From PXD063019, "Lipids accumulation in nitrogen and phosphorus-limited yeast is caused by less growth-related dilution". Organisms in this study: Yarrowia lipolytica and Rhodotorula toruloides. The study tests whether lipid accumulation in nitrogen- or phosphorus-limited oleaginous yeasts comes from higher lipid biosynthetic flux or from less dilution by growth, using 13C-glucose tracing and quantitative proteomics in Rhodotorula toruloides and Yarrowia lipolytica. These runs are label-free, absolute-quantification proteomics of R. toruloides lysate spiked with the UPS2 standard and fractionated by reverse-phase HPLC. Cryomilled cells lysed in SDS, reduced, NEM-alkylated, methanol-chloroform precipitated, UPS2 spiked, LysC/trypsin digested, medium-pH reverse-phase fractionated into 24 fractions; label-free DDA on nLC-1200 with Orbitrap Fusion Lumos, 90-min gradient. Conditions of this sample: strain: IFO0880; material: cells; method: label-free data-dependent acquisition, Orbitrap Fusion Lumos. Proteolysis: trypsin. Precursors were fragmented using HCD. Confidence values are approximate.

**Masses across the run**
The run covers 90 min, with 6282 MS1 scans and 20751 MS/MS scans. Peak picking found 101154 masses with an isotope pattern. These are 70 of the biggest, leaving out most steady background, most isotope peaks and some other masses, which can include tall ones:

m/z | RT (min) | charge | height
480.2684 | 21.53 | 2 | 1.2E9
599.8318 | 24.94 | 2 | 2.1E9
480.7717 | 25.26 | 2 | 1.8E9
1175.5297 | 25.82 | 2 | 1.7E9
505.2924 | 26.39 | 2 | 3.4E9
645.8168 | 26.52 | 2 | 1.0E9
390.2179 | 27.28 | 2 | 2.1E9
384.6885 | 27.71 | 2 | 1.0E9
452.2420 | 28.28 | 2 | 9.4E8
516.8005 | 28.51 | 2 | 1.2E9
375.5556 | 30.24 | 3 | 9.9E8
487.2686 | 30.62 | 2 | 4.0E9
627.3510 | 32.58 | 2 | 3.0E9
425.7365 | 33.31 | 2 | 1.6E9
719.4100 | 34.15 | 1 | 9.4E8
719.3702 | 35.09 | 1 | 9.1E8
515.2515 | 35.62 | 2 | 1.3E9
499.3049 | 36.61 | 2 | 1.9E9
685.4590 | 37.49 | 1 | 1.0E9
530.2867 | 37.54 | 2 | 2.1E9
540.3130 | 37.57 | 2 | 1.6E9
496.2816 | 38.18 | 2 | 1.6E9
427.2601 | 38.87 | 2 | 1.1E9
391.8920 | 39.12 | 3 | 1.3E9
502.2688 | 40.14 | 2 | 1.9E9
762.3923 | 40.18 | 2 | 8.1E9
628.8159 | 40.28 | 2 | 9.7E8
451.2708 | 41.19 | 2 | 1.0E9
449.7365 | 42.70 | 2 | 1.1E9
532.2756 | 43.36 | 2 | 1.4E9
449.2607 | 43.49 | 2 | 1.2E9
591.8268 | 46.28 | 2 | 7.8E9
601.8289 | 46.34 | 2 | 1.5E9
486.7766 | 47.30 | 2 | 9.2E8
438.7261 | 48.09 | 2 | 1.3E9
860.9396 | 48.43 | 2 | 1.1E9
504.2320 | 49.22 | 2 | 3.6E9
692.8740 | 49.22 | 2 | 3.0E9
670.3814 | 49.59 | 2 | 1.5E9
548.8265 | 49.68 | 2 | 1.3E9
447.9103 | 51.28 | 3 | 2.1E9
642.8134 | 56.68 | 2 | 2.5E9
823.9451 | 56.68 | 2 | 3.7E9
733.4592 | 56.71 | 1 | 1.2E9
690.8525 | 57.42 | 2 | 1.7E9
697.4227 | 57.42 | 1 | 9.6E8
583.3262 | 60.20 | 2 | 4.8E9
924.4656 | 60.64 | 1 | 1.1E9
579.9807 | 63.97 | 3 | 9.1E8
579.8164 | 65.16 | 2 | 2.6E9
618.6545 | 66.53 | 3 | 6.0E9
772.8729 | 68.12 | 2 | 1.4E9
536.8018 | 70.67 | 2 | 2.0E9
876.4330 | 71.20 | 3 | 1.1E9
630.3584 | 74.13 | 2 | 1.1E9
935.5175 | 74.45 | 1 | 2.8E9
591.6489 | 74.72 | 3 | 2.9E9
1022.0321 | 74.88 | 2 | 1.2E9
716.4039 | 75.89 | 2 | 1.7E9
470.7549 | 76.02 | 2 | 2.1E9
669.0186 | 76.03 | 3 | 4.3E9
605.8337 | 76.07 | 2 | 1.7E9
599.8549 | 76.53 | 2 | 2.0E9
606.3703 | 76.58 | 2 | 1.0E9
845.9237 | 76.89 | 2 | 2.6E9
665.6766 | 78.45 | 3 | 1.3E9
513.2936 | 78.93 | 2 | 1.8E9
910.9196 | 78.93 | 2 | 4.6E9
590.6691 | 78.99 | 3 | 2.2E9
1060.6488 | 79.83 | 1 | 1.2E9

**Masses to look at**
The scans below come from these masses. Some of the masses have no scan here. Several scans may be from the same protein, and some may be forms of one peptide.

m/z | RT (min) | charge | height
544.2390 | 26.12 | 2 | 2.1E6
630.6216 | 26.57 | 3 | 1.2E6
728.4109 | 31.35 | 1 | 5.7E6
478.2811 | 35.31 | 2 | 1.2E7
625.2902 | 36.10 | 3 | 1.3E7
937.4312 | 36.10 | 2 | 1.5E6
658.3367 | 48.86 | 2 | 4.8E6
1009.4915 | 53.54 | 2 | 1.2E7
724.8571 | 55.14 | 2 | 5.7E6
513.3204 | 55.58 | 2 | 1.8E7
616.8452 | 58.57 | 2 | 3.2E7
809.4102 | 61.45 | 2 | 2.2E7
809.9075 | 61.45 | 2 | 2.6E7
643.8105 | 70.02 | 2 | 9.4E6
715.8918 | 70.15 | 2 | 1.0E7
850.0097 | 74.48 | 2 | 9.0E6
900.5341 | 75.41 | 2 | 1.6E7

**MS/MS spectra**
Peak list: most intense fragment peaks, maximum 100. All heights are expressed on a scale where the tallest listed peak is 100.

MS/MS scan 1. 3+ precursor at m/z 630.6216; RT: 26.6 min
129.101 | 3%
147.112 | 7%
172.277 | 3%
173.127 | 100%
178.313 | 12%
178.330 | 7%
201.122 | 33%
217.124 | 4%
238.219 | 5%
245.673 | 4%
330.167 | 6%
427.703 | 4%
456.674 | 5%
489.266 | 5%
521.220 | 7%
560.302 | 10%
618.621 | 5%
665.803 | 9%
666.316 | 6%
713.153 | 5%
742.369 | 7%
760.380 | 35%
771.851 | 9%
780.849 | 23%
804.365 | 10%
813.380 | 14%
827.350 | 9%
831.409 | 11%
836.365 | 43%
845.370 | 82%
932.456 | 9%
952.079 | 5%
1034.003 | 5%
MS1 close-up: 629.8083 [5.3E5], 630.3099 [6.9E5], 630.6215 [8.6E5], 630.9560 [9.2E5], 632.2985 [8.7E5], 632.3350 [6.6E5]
Ion assignments: y1 +K 147.112; y4 +ENV 489.266; y5 +A 560.302; y7 +EA 760.380; y8 +A 831.409; y9 +T 932.456; y12²⁺ +HNM(ox) 665.803; y14²⁺ +TE 780.849; y15²⁺ +E 845.370; b2 +SL 201.122; b3 +E 330.167; y1-H2O 129.101; y7-H2O 742.369; y15-H2O²⁺ 836.365; b9-H2O²⁺ 521.220; a2 173.127
Leading candidate: SLETEHNM(ox)TAEAAENVK [99%]

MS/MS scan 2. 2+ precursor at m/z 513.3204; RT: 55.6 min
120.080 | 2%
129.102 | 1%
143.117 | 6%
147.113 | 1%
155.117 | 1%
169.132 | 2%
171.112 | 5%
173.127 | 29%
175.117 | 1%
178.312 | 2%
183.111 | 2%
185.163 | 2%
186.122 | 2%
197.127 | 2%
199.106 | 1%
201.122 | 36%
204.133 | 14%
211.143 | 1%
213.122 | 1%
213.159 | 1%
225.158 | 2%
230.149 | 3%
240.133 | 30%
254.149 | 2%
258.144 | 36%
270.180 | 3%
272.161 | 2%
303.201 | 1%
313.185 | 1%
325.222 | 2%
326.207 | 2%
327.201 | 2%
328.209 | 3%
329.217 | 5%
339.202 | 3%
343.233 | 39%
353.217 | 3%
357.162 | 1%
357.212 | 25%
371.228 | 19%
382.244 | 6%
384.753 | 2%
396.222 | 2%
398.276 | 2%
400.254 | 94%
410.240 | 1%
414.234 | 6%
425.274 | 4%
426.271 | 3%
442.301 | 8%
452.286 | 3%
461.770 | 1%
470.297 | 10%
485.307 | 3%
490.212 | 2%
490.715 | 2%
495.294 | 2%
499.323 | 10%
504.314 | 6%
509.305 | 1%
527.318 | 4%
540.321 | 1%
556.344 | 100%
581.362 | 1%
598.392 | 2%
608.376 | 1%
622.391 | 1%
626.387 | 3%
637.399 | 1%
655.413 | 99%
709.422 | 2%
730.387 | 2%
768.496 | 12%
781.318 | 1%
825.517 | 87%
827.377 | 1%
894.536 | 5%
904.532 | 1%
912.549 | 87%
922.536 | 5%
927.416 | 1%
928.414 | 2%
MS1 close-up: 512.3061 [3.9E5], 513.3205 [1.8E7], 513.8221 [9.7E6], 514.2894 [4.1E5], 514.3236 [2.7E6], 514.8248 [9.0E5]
Ion assignments: y1 +K 147.113; y2 +G 204.133; y3 +V 303.201; y4 +P 400.254; y5 +V 499.323; y6 +G 556.344; y7 +V 655.413; y7²⁺ 328.209; y8 +L 768.496; y8²⁺ 384.753; y9 +G 825.517; y10 +S 912.549; b2 +IS 201.122; b3 +G 258.144; b4 +L 371.228; b5 +V 470.297; b6 +G 527.318; b7 +V 626.387; y1-H2O 129.102; y2-H2O 186.122; y4-H2O 382.244; y10-H2O 894.536; b2-H2O 183.111; b3-H2O 240.133; b4-H2O 353.217; b5-H2O 452.286; b6-H2O 509.305; b7-H2O 608.376; a2 173.127; a3 230.149; a4 343.233; a5 442.301; a7 598.392; prec-H2O²⁺ 504.314; int(GL-CO) 143.117; int(VP-CO) 169.132; int(GL) 171.112; int(LV-CO) 185.163; int(VP) 197.127; int(LV) 213.159; int(GVP) 254.149; int(GLV) 270.180; int(GLVG) 327.201; int(SGLV) 357.212
Leading candidate: ISGLVGVPVGK [99%]

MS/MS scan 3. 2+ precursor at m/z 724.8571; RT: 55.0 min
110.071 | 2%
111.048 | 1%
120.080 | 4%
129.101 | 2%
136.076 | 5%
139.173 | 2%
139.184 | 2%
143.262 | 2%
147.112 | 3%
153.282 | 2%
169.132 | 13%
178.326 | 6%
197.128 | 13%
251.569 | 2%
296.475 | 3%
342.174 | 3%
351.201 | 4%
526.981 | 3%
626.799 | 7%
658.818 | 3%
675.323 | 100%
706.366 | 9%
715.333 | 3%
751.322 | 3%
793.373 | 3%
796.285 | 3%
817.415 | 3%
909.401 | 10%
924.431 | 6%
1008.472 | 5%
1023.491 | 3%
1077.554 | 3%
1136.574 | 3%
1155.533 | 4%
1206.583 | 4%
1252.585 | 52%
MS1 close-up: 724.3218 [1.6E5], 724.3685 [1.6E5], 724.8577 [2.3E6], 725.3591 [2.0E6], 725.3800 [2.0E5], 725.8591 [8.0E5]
Ion assignments: y1 +K 147.112; y6 751.322; y8 +SA 909.401; y9 +V 1008.472; y10 +F 1155.533; y11 +P 1252.585; y11²⁺ 626.799; y12²⁺ +P 675.323; b2 +VP 197.128; y1-H2O 129.101; a2 169.132; immonium F 120.080
Leading candidate: VPPFVSASSTTC(nem)K [99%]

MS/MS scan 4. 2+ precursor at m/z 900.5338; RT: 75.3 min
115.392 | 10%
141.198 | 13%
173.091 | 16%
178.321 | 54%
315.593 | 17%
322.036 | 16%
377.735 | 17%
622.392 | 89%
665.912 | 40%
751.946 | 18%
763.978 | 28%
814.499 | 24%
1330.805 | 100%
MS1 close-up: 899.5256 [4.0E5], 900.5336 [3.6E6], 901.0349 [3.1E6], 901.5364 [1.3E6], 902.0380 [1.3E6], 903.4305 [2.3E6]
Ion assignments: y6 622.392; y13 1330.805; y13²⁺ 665.912; y15²⁺ +PV 763.978; y16²⁺ +T 814.499; b2 +TA 173.091
Leading candidate: TATPVPNGTIILPPPAIK [60%]

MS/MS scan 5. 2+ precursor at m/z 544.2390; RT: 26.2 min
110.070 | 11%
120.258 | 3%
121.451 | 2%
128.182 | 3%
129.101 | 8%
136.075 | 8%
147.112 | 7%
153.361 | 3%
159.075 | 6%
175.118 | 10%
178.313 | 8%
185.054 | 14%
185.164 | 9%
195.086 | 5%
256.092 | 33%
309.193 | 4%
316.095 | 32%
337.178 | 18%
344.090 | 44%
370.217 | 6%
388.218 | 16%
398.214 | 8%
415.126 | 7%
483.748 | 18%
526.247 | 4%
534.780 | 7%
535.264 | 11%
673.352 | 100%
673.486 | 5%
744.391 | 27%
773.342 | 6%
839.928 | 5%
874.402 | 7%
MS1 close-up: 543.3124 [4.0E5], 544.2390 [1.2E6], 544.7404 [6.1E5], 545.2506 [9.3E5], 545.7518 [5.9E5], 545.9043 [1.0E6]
Ion assignments: y1 +K 147.112; y4 +PSG 388.218; y7 +PST 673.352; y7²⁺ 337.178; y8 +A 744.391; b2 +DC(nem) 344.090; b3 +A 415.126; y1-H2O 129.101; a2 316.095
Leading candidate: DC(nem)APSTPSGK [90%]

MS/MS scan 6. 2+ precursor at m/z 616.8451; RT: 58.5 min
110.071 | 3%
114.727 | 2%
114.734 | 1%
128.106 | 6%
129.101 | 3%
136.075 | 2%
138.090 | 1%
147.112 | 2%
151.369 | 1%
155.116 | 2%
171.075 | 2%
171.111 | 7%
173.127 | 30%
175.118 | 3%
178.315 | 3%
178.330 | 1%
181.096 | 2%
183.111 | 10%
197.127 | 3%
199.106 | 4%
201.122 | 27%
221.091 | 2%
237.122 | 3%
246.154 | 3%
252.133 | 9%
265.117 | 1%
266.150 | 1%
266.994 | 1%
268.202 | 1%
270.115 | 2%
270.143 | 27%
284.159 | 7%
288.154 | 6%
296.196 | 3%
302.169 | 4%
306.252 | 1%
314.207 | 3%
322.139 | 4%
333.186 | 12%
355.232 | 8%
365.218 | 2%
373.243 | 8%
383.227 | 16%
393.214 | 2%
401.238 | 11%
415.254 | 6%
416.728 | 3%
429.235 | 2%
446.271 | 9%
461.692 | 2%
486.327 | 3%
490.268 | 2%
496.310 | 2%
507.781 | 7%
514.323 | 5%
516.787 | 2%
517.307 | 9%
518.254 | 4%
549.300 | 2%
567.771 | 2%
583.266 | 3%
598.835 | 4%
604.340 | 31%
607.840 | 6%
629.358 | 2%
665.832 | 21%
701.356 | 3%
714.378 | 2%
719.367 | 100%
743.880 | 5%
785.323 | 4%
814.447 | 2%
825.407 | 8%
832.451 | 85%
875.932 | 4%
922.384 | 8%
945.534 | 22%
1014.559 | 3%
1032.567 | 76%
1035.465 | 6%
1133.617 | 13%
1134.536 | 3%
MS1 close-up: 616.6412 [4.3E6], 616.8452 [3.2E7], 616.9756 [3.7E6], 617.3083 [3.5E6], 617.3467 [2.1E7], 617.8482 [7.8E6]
Ion assignments: y1 +R 175.118; y2 +A 246.154; y3 +S 333.186; y4 +I 446.271; y5 +A 517.307; y6 +S 604.340; y7 +D 719.367; y8 +I 832.451; y8²⁺ 416.728; y9 +L 945.534; y10 +S 1032.567; y10²⁺ 516.787; y11 +T 1133.617; b2 +VT 201.122; b3 +S 288.154; b4 +L 401.238; b5 +I 514.323; y7-H2O 701.356; y8-H2O 814.447; y10-H2O 1014.559; y10-H2O²⁺ 507.781; b2-H2O 183.111; b3-H2O 270.143; b4-H2O 383.227; b5-H2O 496.310; a2 173.127; a4 373.243; a5 486.327; prec-H2O²⁺ 607.840; int(TSL-H2O) 284.159; int(SLI-H2O) 296.196; int(TSL) 302.169; int(SLI) 314.207; int(TSLI) 415.254; int(SLID) 429.235
Leading candidate: VTSLIDSAISAR [99%]

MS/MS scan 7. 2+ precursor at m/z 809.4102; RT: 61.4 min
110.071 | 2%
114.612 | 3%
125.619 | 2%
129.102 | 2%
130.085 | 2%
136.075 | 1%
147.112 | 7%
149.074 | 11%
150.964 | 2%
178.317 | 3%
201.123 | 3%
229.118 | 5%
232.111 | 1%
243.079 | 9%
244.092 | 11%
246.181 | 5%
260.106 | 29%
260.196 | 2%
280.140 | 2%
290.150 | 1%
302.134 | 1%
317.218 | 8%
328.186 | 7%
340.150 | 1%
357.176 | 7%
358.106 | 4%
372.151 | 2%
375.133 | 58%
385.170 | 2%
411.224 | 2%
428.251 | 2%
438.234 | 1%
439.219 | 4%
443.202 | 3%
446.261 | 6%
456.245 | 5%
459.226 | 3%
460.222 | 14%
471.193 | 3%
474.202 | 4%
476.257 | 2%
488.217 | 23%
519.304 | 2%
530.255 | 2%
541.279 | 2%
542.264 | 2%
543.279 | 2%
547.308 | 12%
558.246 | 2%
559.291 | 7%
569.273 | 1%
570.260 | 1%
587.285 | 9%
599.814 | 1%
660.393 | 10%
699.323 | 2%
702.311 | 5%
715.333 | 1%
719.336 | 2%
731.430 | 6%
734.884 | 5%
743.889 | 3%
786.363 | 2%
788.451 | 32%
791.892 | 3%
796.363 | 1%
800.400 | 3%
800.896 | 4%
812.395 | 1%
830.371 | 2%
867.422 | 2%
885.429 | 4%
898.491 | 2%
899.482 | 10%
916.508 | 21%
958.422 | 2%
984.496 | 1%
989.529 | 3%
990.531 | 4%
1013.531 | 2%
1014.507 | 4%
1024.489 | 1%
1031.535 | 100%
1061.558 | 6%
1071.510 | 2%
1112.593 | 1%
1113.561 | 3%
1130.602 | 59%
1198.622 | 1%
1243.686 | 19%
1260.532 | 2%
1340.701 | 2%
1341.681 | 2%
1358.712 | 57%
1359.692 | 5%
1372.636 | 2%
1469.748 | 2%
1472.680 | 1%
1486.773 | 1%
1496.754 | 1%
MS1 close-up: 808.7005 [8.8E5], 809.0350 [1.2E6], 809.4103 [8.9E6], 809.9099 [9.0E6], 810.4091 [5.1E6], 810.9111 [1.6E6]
Ion assignments: y1 +K 147.112; y2 +V 246.181; y3 +A 317.218; y4 +E 446.261; y5 +T 547.308; y6 +L 660.393; y7 +A 731.430; y8 +G 788.451; y9 +Q 916.508; y10 +D 1031.535; y11 +V 1130.602; y12 +L 1243.686; y13 +D 1358.712; y14 +Q 1486.773; y14²⁺ 743.889; b2 +MQ 260.106; b3 +D 375.133; b4 +L 488.217; b5 +V 587.285; b6 +D 702.311; b7 +Q 830.371; b9 +GA 958.422; b10 +L 1071.510; b13 +TEA 1372.636; y1-H2O 129.102; y1-NH3 130.085; y4-H2O 428.251; y9-H2O 898.491; y9-NH3 899.482; y10-H2O 1013.531; y10-NH3 1014.507; y11-H2O 1112.593; y13-H2O 1340.701; y13-NH3 1341.681; y14-NH3 1469.748; y14-H2O²⁺ 734.884; b2-NH3 243.079; b3-NH3 358.106; b4-NH3 471.193; b5-H2O 569.273; b5-NH3 570.260; a2 232.111; a4 460.222; a5 559.291; prec-H2O²⁺ 800.400; prec-NH3²⁺ 800.896; int(DL-CO) 201.123; int(DL) 229.118; int(QD) 244.092; int(TEA) 302.134; int(DLV) 328.186; int(QDL) 357.176; int(DQGA) 372.151; int(QDLV) 456.245
Leading candidate: MQDLVDQGALTEAVK [99%]

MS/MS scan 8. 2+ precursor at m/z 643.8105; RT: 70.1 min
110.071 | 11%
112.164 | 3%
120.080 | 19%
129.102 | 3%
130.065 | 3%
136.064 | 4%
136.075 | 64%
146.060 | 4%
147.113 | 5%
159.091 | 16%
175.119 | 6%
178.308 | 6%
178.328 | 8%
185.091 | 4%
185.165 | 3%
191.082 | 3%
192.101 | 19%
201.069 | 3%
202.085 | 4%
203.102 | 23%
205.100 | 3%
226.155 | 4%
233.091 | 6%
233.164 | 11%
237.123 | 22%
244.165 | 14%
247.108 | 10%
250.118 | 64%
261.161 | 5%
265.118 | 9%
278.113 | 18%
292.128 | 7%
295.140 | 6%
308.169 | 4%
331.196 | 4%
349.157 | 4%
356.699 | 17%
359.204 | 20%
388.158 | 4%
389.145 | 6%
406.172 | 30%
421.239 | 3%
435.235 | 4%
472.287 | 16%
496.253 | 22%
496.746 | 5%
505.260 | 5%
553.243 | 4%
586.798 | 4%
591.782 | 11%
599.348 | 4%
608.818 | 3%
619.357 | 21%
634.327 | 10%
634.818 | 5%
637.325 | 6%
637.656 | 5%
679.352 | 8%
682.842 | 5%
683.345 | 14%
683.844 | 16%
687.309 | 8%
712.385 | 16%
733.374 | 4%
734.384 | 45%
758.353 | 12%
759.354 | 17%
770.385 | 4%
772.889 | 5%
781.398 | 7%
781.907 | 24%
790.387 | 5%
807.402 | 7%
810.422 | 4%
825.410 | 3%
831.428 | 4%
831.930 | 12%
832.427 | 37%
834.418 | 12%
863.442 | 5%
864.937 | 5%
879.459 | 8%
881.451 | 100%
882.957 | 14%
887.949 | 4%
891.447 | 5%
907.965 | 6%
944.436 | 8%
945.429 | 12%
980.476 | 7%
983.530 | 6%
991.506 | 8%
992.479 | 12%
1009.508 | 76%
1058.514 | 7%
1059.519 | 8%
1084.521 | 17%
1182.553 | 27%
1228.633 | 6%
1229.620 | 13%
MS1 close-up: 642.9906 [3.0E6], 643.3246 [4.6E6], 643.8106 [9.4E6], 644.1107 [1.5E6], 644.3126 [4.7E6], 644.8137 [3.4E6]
Ion assignments: y2 +PS 203.102; y3 +R 359.204; y4 +L 472.287; y5 +F 619.357; y6 +D 734.384; y7 +F 881.451; y8 +Q 1009.508; y8²⁺ 505.260; y9²⁺ +Y 586.798; b2 +NY 278.113; b3 +Q 406.172; b4 +F 553.243; b8 1084.521; y2-H2O 185.091; y7-H2O 863.442; y8-H2O 991.506; y8-NH3 992.479; y8-H2O²⁺ 496.253; y8-NH3²⁺ 496.746; b3-H2O 388.158; b3-NH3 389.145; a2 250.118; int(FL-CO) 233.164; int(FL) 261.161; int(YQ) 292.128; immonium F 120.080; immonium Y 136.075
Leading candidate: NYQFDFLRPS [99%]

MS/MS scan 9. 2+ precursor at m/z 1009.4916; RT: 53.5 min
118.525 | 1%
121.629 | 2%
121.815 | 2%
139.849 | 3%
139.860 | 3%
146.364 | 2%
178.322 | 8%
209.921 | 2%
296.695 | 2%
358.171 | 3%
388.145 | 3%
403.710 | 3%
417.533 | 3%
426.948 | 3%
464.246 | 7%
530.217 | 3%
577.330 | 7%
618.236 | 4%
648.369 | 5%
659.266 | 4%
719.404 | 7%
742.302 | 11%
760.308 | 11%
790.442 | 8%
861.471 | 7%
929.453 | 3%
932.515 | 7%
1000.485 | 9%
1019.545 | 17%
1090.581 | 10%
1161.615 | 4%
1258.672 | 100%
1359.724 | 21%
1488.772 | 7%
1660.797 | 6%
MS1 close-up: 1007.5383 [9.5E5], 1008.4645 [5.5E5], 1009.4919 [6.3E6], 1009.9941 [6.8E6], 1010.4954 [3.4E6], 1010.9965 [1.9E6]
Ion assignments: y4 464.246; y5 +L 577.330; y6 +A 648.369; y7 +A 719.404; y8 +A 790.442; y9 +A 861.471; y10 +A 932.515; y11 +S 1019.545; y12 +A 1090.581; y13 +A 1161.615; y14 +P 1258.672; y15 +T 1359.724; y16 +E 1488.772; y18 +GD 1660.797; b5 358.171; b7 +GD 530.217; b8 +E 659.266; b9 +T 760.308; y21-H2O²⁺ 929.453; b9-H2O 742.302; prec-H2O²⁺ 1000.485
Leading candidate: AASGAGDETPAASAAAAALTTSR [99%]

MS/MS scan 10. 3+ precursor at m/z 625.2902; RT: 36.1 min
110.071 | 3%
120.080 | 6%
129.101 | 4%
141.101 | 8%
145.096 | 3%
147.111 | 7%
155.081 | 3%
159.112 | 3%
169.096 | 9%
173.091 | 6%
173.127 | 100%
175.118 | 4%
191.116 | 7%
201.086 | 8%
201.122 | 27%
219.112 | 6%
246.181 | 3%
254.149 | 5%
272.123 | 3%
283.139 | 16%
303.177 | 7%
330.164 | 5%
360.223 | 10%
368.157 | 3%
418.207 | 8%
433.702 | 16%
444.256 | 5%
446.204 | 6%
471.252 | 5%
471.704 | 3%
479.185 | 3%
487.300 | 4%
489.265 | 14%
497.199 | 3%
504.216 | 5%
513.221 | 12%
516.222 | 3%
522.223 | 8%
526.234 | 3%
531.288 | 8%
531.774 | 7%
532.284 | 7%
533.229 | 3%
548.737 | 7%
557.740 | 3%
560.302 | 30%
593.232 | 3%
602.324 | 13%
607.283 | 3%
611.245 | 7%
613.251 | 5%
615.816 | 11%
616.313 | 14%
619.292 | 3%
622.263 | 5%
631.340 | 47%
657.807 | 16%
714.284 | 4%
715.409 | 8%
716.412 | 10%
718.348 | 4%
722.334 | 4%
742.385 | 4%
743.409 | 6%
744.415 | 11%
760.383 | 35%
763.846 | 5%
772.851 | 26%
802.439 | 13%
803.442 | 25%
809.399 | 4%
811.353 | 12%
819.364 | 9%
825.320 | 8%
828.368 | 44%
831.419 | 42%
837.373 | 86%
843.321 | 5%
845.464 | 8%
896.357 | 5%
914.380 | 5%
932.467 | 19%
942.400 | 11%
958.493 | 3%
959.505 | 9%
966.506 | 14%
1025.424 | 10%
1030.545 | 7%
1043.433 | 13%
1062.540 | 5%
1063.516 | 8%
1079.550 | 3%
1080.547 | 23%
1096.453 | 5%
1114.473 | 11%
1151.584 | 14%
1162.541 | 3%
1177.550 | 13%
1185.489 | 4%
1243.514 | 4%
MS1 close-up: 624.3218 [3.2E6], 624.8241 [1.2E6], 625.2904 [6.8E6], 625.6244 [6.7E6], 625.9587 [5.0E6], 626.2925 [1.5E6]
Compared with scan 1, this peptide measures about 15.99 Da lighter. Recurring here: that scan's b2, b3, y1, y4, y5, y7, y8 and y9. Shifted by that mass, divided by the ion's charge: that scan's y12²⁺ to 657.807, y14²⁺ to 772.851, y15²⁺ to 837.373.
Ion assignments: y1 +K 147.111; y2 +V 246.181; y3 +N 360.223; y4 +E 489.265; y5 +A 560.302; y6 +A 631.340; y7 +E 760.383; y8 +A 831.419; y9 +T 932.467; y10 +M 1063.516; y11 +N 1177.550; y12²⁺ +H 657.807; y13²⁺ +E 722.334; y14²⁺ +T 772.851; y15²⁺ +E 837.373; b2 +SL 201.122; b3 +E 330.164; b7 811.353; b8 +M 942.400; b8²⁺ 471.704; b9 +T 1043.433; b9²⁺ 522.223; b10 +A 1114.473; b10²⁺ 557.740; b11 +E 1243.514; b11²⁺ 622.263; y1-H2O 129.101; y4-H2O 471.252; y14-H2O²⁺ 763.846; y15-H2O²⁺ 828.368; b9-H2O 1025.424; b9-H2O²⁺ 513.221; b10-H2O 1096.453; b10-H2O²⁺ 548.737; b11-H2O²⁺ 613.251; a2 173.127; prec-H2O³⁺ 619.292; int(TA-CO) 145.096; int(TA-H2O) 155.081; int(TA) 173.091; int(AE) 201.086; int(AEA) 272.123; int(TEH) 368.157; int(ETEH) 497.199; immonium H 110.071
Leading candidate: SLETEHNMTAEAAENVK [99%]

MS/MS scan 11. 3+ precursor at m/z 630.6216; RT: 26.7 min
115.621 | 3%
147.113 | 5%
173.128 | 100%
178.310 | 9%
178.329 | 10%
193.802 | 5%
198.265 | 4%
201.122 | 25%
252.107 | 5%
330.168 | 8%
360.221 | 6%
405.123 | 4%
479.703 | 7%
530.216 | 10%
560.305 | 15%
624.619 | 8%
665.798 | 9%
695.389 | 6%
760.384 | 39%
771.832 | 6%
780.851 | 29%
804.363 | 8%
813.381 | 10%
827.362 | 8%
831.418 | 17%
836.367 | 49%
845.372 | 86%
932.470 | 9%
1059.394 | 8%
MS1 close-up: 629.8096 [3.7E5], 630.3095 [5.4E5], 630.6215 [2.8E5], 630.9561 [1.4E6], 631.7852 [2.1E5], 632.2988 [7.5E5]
Same precursor as scan 1 and at about the same time. The peaks in common include scan 1's y1, y5, y7, y8, y9, y12²⁺, y14²⁺ and y15²⁺.
Ion assignments: y1 +K 147.113; y3 +NV 360.221; y5 +AE 560.305; y7 +EA 760.384; y8 +A 831.418; y9 +T 932.470; y12²⁺ +HNM(ox) 665.798; y14²⁺ +TE 780.851; y15²⁺ +E 845.372; b2 +SL 201.122; b3 +E 330.168; b8²⁺ 479.703; b9²⁺ +T 530.216; y14-H2O²⁺ 771.832; y15-H2O²⁺ 836.367; a2 173.128; prec-H2O³⁺ 624.619; int(HN) 252.107
Leading candidate: SLETEHNM(ox)TAEAAENVK [99%]

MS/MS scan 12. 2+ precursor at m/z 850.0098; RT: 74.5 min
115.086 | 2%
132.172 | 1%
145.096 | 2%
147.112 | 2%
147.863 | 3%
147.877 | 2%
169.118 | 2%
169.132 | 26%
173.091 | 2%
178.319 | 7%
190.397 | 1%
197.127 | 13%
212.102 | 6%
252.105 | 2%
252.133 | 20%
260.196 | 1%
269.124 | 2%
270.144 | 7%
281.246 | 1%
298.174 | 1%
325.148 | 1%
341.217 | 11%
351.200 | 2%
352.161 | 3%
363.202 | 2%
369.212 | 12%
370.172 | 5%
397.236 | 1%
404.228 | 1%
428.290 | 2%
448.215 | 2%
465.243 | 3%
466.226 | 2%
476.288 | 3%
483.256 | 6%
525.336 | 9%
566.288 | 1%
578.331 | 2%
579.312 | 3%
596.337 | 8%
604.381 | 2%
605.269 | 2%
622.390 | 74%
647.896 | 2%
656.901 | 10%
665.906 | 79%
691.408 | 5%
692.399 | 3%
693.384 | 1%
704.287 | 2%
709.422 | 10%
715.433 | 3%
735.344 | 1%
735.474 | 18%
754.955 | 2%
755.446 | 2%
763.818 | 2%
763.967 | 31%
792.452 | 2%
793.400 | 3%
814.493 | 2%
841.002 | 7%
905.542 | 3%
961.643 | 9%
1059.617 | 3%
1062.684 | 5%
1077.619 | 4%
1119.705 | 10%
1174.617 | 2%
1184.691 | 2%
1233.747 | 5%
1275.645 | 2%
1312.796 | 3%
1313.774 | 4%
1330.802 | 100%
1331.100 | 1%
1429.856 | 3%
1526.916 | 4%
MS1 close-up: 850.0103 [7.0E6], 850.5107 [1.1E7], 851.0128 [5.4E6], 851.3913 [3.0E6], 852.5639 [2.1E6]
Ion assignments: y1 +K 147.112; y2 +I 260.196; y4 +PA 428.290; y5 +P 525.336; y6 +P 622.390; y7 +L 735.474; y9 +II 961.643; y10 +T 1062.684; y11 +G 1119.705; y12 +N 1233.747; y13 +P 1330.802; y13²⁺ 665.906; y14 +V 1429.856; y14²⁺ 715.433; y15 +P 1526.916; y15²⁺ 763.967; y16²⁺ +T 814.493; b2 +AT 173.091; b3 +P 270.144; b4 +V 369.212; b11 1077.619; y13-H2O 1312.796; y13-NH3 1313.774; y13-H2O²⁺ 656.901; y15-H2O²⁺ 754.955; y15-NH3²⁺ 755.446; b3-H2O 252.133; b4-H2O 351.200; b11-H2O 1059.617; a2 145.096; a4 341.217; prec-H2O²⁺ 841.002; int(PV-CO) 169.132; int(PV) 197.127; int(PN) 212.102; int(PNG) 269.124; int(TPV) 298.174; int(PPPA) 363.202; int(PNGT) 370.172; int(PVPNG) 465.243; int(PPPAI) 476.288; int(PNGTI) 483.256; int(PVPNGT) 566.288; int(PNGTII) 596.337
Leading candidate: ATPVPNGTIILPPPAIK [99%]

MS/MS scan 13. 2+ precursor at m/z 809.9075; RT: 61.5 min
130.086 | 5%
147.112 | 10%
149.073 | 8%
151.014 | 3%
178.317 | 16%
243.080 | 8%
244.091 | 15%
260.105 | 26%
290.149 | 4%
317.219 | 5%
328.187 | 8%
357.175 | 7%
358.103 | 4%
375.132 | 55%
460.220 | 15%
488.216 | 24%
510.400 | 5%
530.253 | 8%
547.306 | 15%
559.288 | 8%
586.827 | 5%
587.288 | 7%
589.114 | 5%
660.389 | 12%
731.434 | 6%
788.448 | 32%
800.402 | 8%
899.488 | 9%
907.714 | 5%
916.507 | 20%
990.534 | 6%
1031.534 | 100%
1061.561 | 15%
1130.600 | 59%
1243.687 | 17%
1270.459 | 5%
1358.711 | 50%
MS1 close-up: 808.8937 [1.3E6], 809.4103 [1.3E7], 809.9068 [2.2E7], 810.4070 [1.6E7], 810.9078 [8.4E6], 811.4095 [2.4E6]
Ion assignments: y1 +K 147.112; y3 +AV 317.219; y5 +TE 547.306; y6 +L 660.389; y7 +A 731.434; y8 +G 788.448; y9 +Q 916.507; y10 +D 1031.534; y11 +V 1130.600; y12 +L 1243.687; y13 +D 1358.711; b2 +MQ 260.105; b3 +D 375.132; b4 +L 488.216; b5 +V 587.288; y1-NH3 130.086; y9-NH3 899.488; b2-NH3 243.080; b3-NH3 358.103; a4 460.220; a5 559.288; prec-H2O²⁺ 800.402; int(QD) 244.091; int(DLV) 328.187; int(QDL) 357.175
Leading candidate: MQDLVDQGALTEAVK with an M+1 precursor [99%]

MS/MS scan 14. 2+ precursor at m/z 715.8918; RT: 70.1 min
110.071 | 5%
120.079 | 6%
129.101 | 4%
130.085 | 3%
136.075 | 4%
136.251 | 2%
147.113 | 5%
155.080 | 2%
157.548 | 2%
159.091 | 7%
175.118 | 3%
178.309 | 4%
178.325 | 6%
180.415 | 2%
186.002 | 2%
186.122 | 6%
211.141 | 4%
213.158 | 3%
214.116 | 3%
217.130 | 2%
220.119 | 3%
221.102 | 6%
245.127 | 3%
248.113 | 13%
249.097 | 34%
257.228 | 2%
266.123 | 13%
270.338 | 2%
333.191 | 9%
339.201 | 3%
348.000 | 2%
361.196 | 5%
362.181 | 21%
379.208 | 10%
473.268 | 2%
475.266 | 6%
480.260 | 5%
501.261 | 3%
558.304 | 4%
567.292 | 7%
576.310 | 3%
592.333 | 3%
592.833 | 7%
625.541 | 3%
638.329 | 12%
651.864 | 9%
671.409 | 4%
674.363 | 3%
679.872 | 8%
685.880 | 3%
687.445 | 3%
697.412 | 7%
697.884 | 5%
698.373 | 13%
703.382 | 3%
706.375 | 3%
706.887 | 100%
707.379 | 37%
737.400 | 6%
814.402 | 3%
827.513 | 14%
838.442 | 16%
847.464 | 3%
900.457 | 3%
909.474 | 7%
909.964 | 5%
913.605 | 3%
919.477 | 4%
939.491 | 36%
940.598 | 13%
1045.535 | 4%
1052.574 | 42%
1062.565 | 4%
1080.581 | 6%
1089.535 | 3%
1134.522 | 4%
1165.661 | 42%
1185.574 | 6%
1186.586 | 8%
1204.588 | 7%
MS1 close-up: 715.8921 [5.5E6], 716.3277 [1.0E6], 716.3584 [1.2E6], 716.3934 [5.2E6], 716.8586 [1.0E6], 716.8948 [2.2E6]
Ion assignments: y1 +K 147.113; y2 +W 333.191; y3 +F 480.260; y4 +S 567.292; y5 +A 638.329; y6 +V 737.400; y7 +T 838.442; y8 +T 939.491; y9 +L 1052.574; y10 +L 1165.661; y11²⁺ +H 651.864; b2 +QH 266.123; b3 +L 379.208; y1-H2O 129.101; y1-NH3 130.085; b2-H2O 248.113; b2-NH3 249.097; b3-H2O 361.196; b3-NH3 362.181; b4-NH3 475.266; b5-NH3 576.310; b8-NH3 847.464; b10-H2O 1080.581; prec-H2O²⁺ 706.887; prec-NH3²⁺ 707.379; immonium H 110.071; immonium F 120.079; immonium W 159.091
Leading candidate: QHLLTTVASFWK [99%]

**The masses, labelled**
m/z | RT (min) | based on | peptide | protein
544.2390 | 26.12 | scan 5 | DC(nem)APSTPSGK | a variant or close relative of Uncharacterized protein (A0A0K3C3Q0)
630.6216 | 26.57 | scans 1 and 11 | SLETEHNM(ox)TAEAAENVK | Uncharacterized protein (A0A0K3C3Q0)
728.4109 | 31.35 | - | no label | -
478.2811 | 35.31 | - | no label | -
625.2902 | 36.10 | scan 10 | SLETEHNMTAEAAENVK | Uncharacterized protein (A0A0K3C3Q0)
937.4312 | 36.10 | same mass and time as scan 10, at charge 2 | SLETEHNMTAEAAENVK | Uncharacterized protein (A0A0K3C3Q0)
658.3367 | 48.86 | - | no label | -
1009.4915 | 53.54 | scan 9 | AASGAGDETPAASAAAAALTTSR | Uncharacterized protein (A0A0K3C3Q0)
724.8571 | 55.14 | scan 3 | VPPFVSASSTTC(nem)K | Uncharacterized protein (A0A0K3C3Q0)
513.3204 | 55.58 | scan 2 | ISGLVGVPVGK | Pre-mRNA splicing factor (A0A0K3C713)
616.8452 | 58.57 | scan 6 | VTSLIDSAISAR | Uncharacterized protein (A0A0K3C3Q0)
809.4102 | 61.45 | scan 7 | MQDLVDQGALTEAVK | Uncharacterized protein (A0A0K3C3Q0)
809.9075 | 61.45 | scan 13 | MQDLVDQGALTEAVK with an M+1 precursor | Uncharacterized protein (A0A0K3C3Q0)
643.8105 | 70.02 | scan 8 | NYQFDFLRPS | Pre-mRNA splicing factor (A0A0K3C713)
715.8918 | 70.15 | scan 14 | QHLLTTVASFWK | Uncharacterized protein (A0A0K3C3Q0)
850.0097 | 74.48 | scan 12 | ATPVPNGTIILPPPAIK | Pre-mRNA splicing factor (A0A0K3C713)
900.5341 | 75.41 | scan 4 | TATPVPNGTIILPPPAIK (uncertain) | Pre-mRNA splicing factor (A0A0K3C713), if the peptide is right

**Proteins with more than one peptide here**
- Scans 1, 3, 5, 6, 7, 9, 10, 11, 13 and 14: 7 peptides of Uncharacterized protein (FGENESH: predicted gene_1.60, A0A0K3C3Q0) or of its close relatives.
- Scans 2, 8 and 12: 3 peptides of Pre-mRNA splicing factor (FGENESH: predicted gene_1.308, A0A0K3C713). These scans cover residues 3-19, 150-159 and 683-693 of its 728 residues. Scan 4 may belong here too.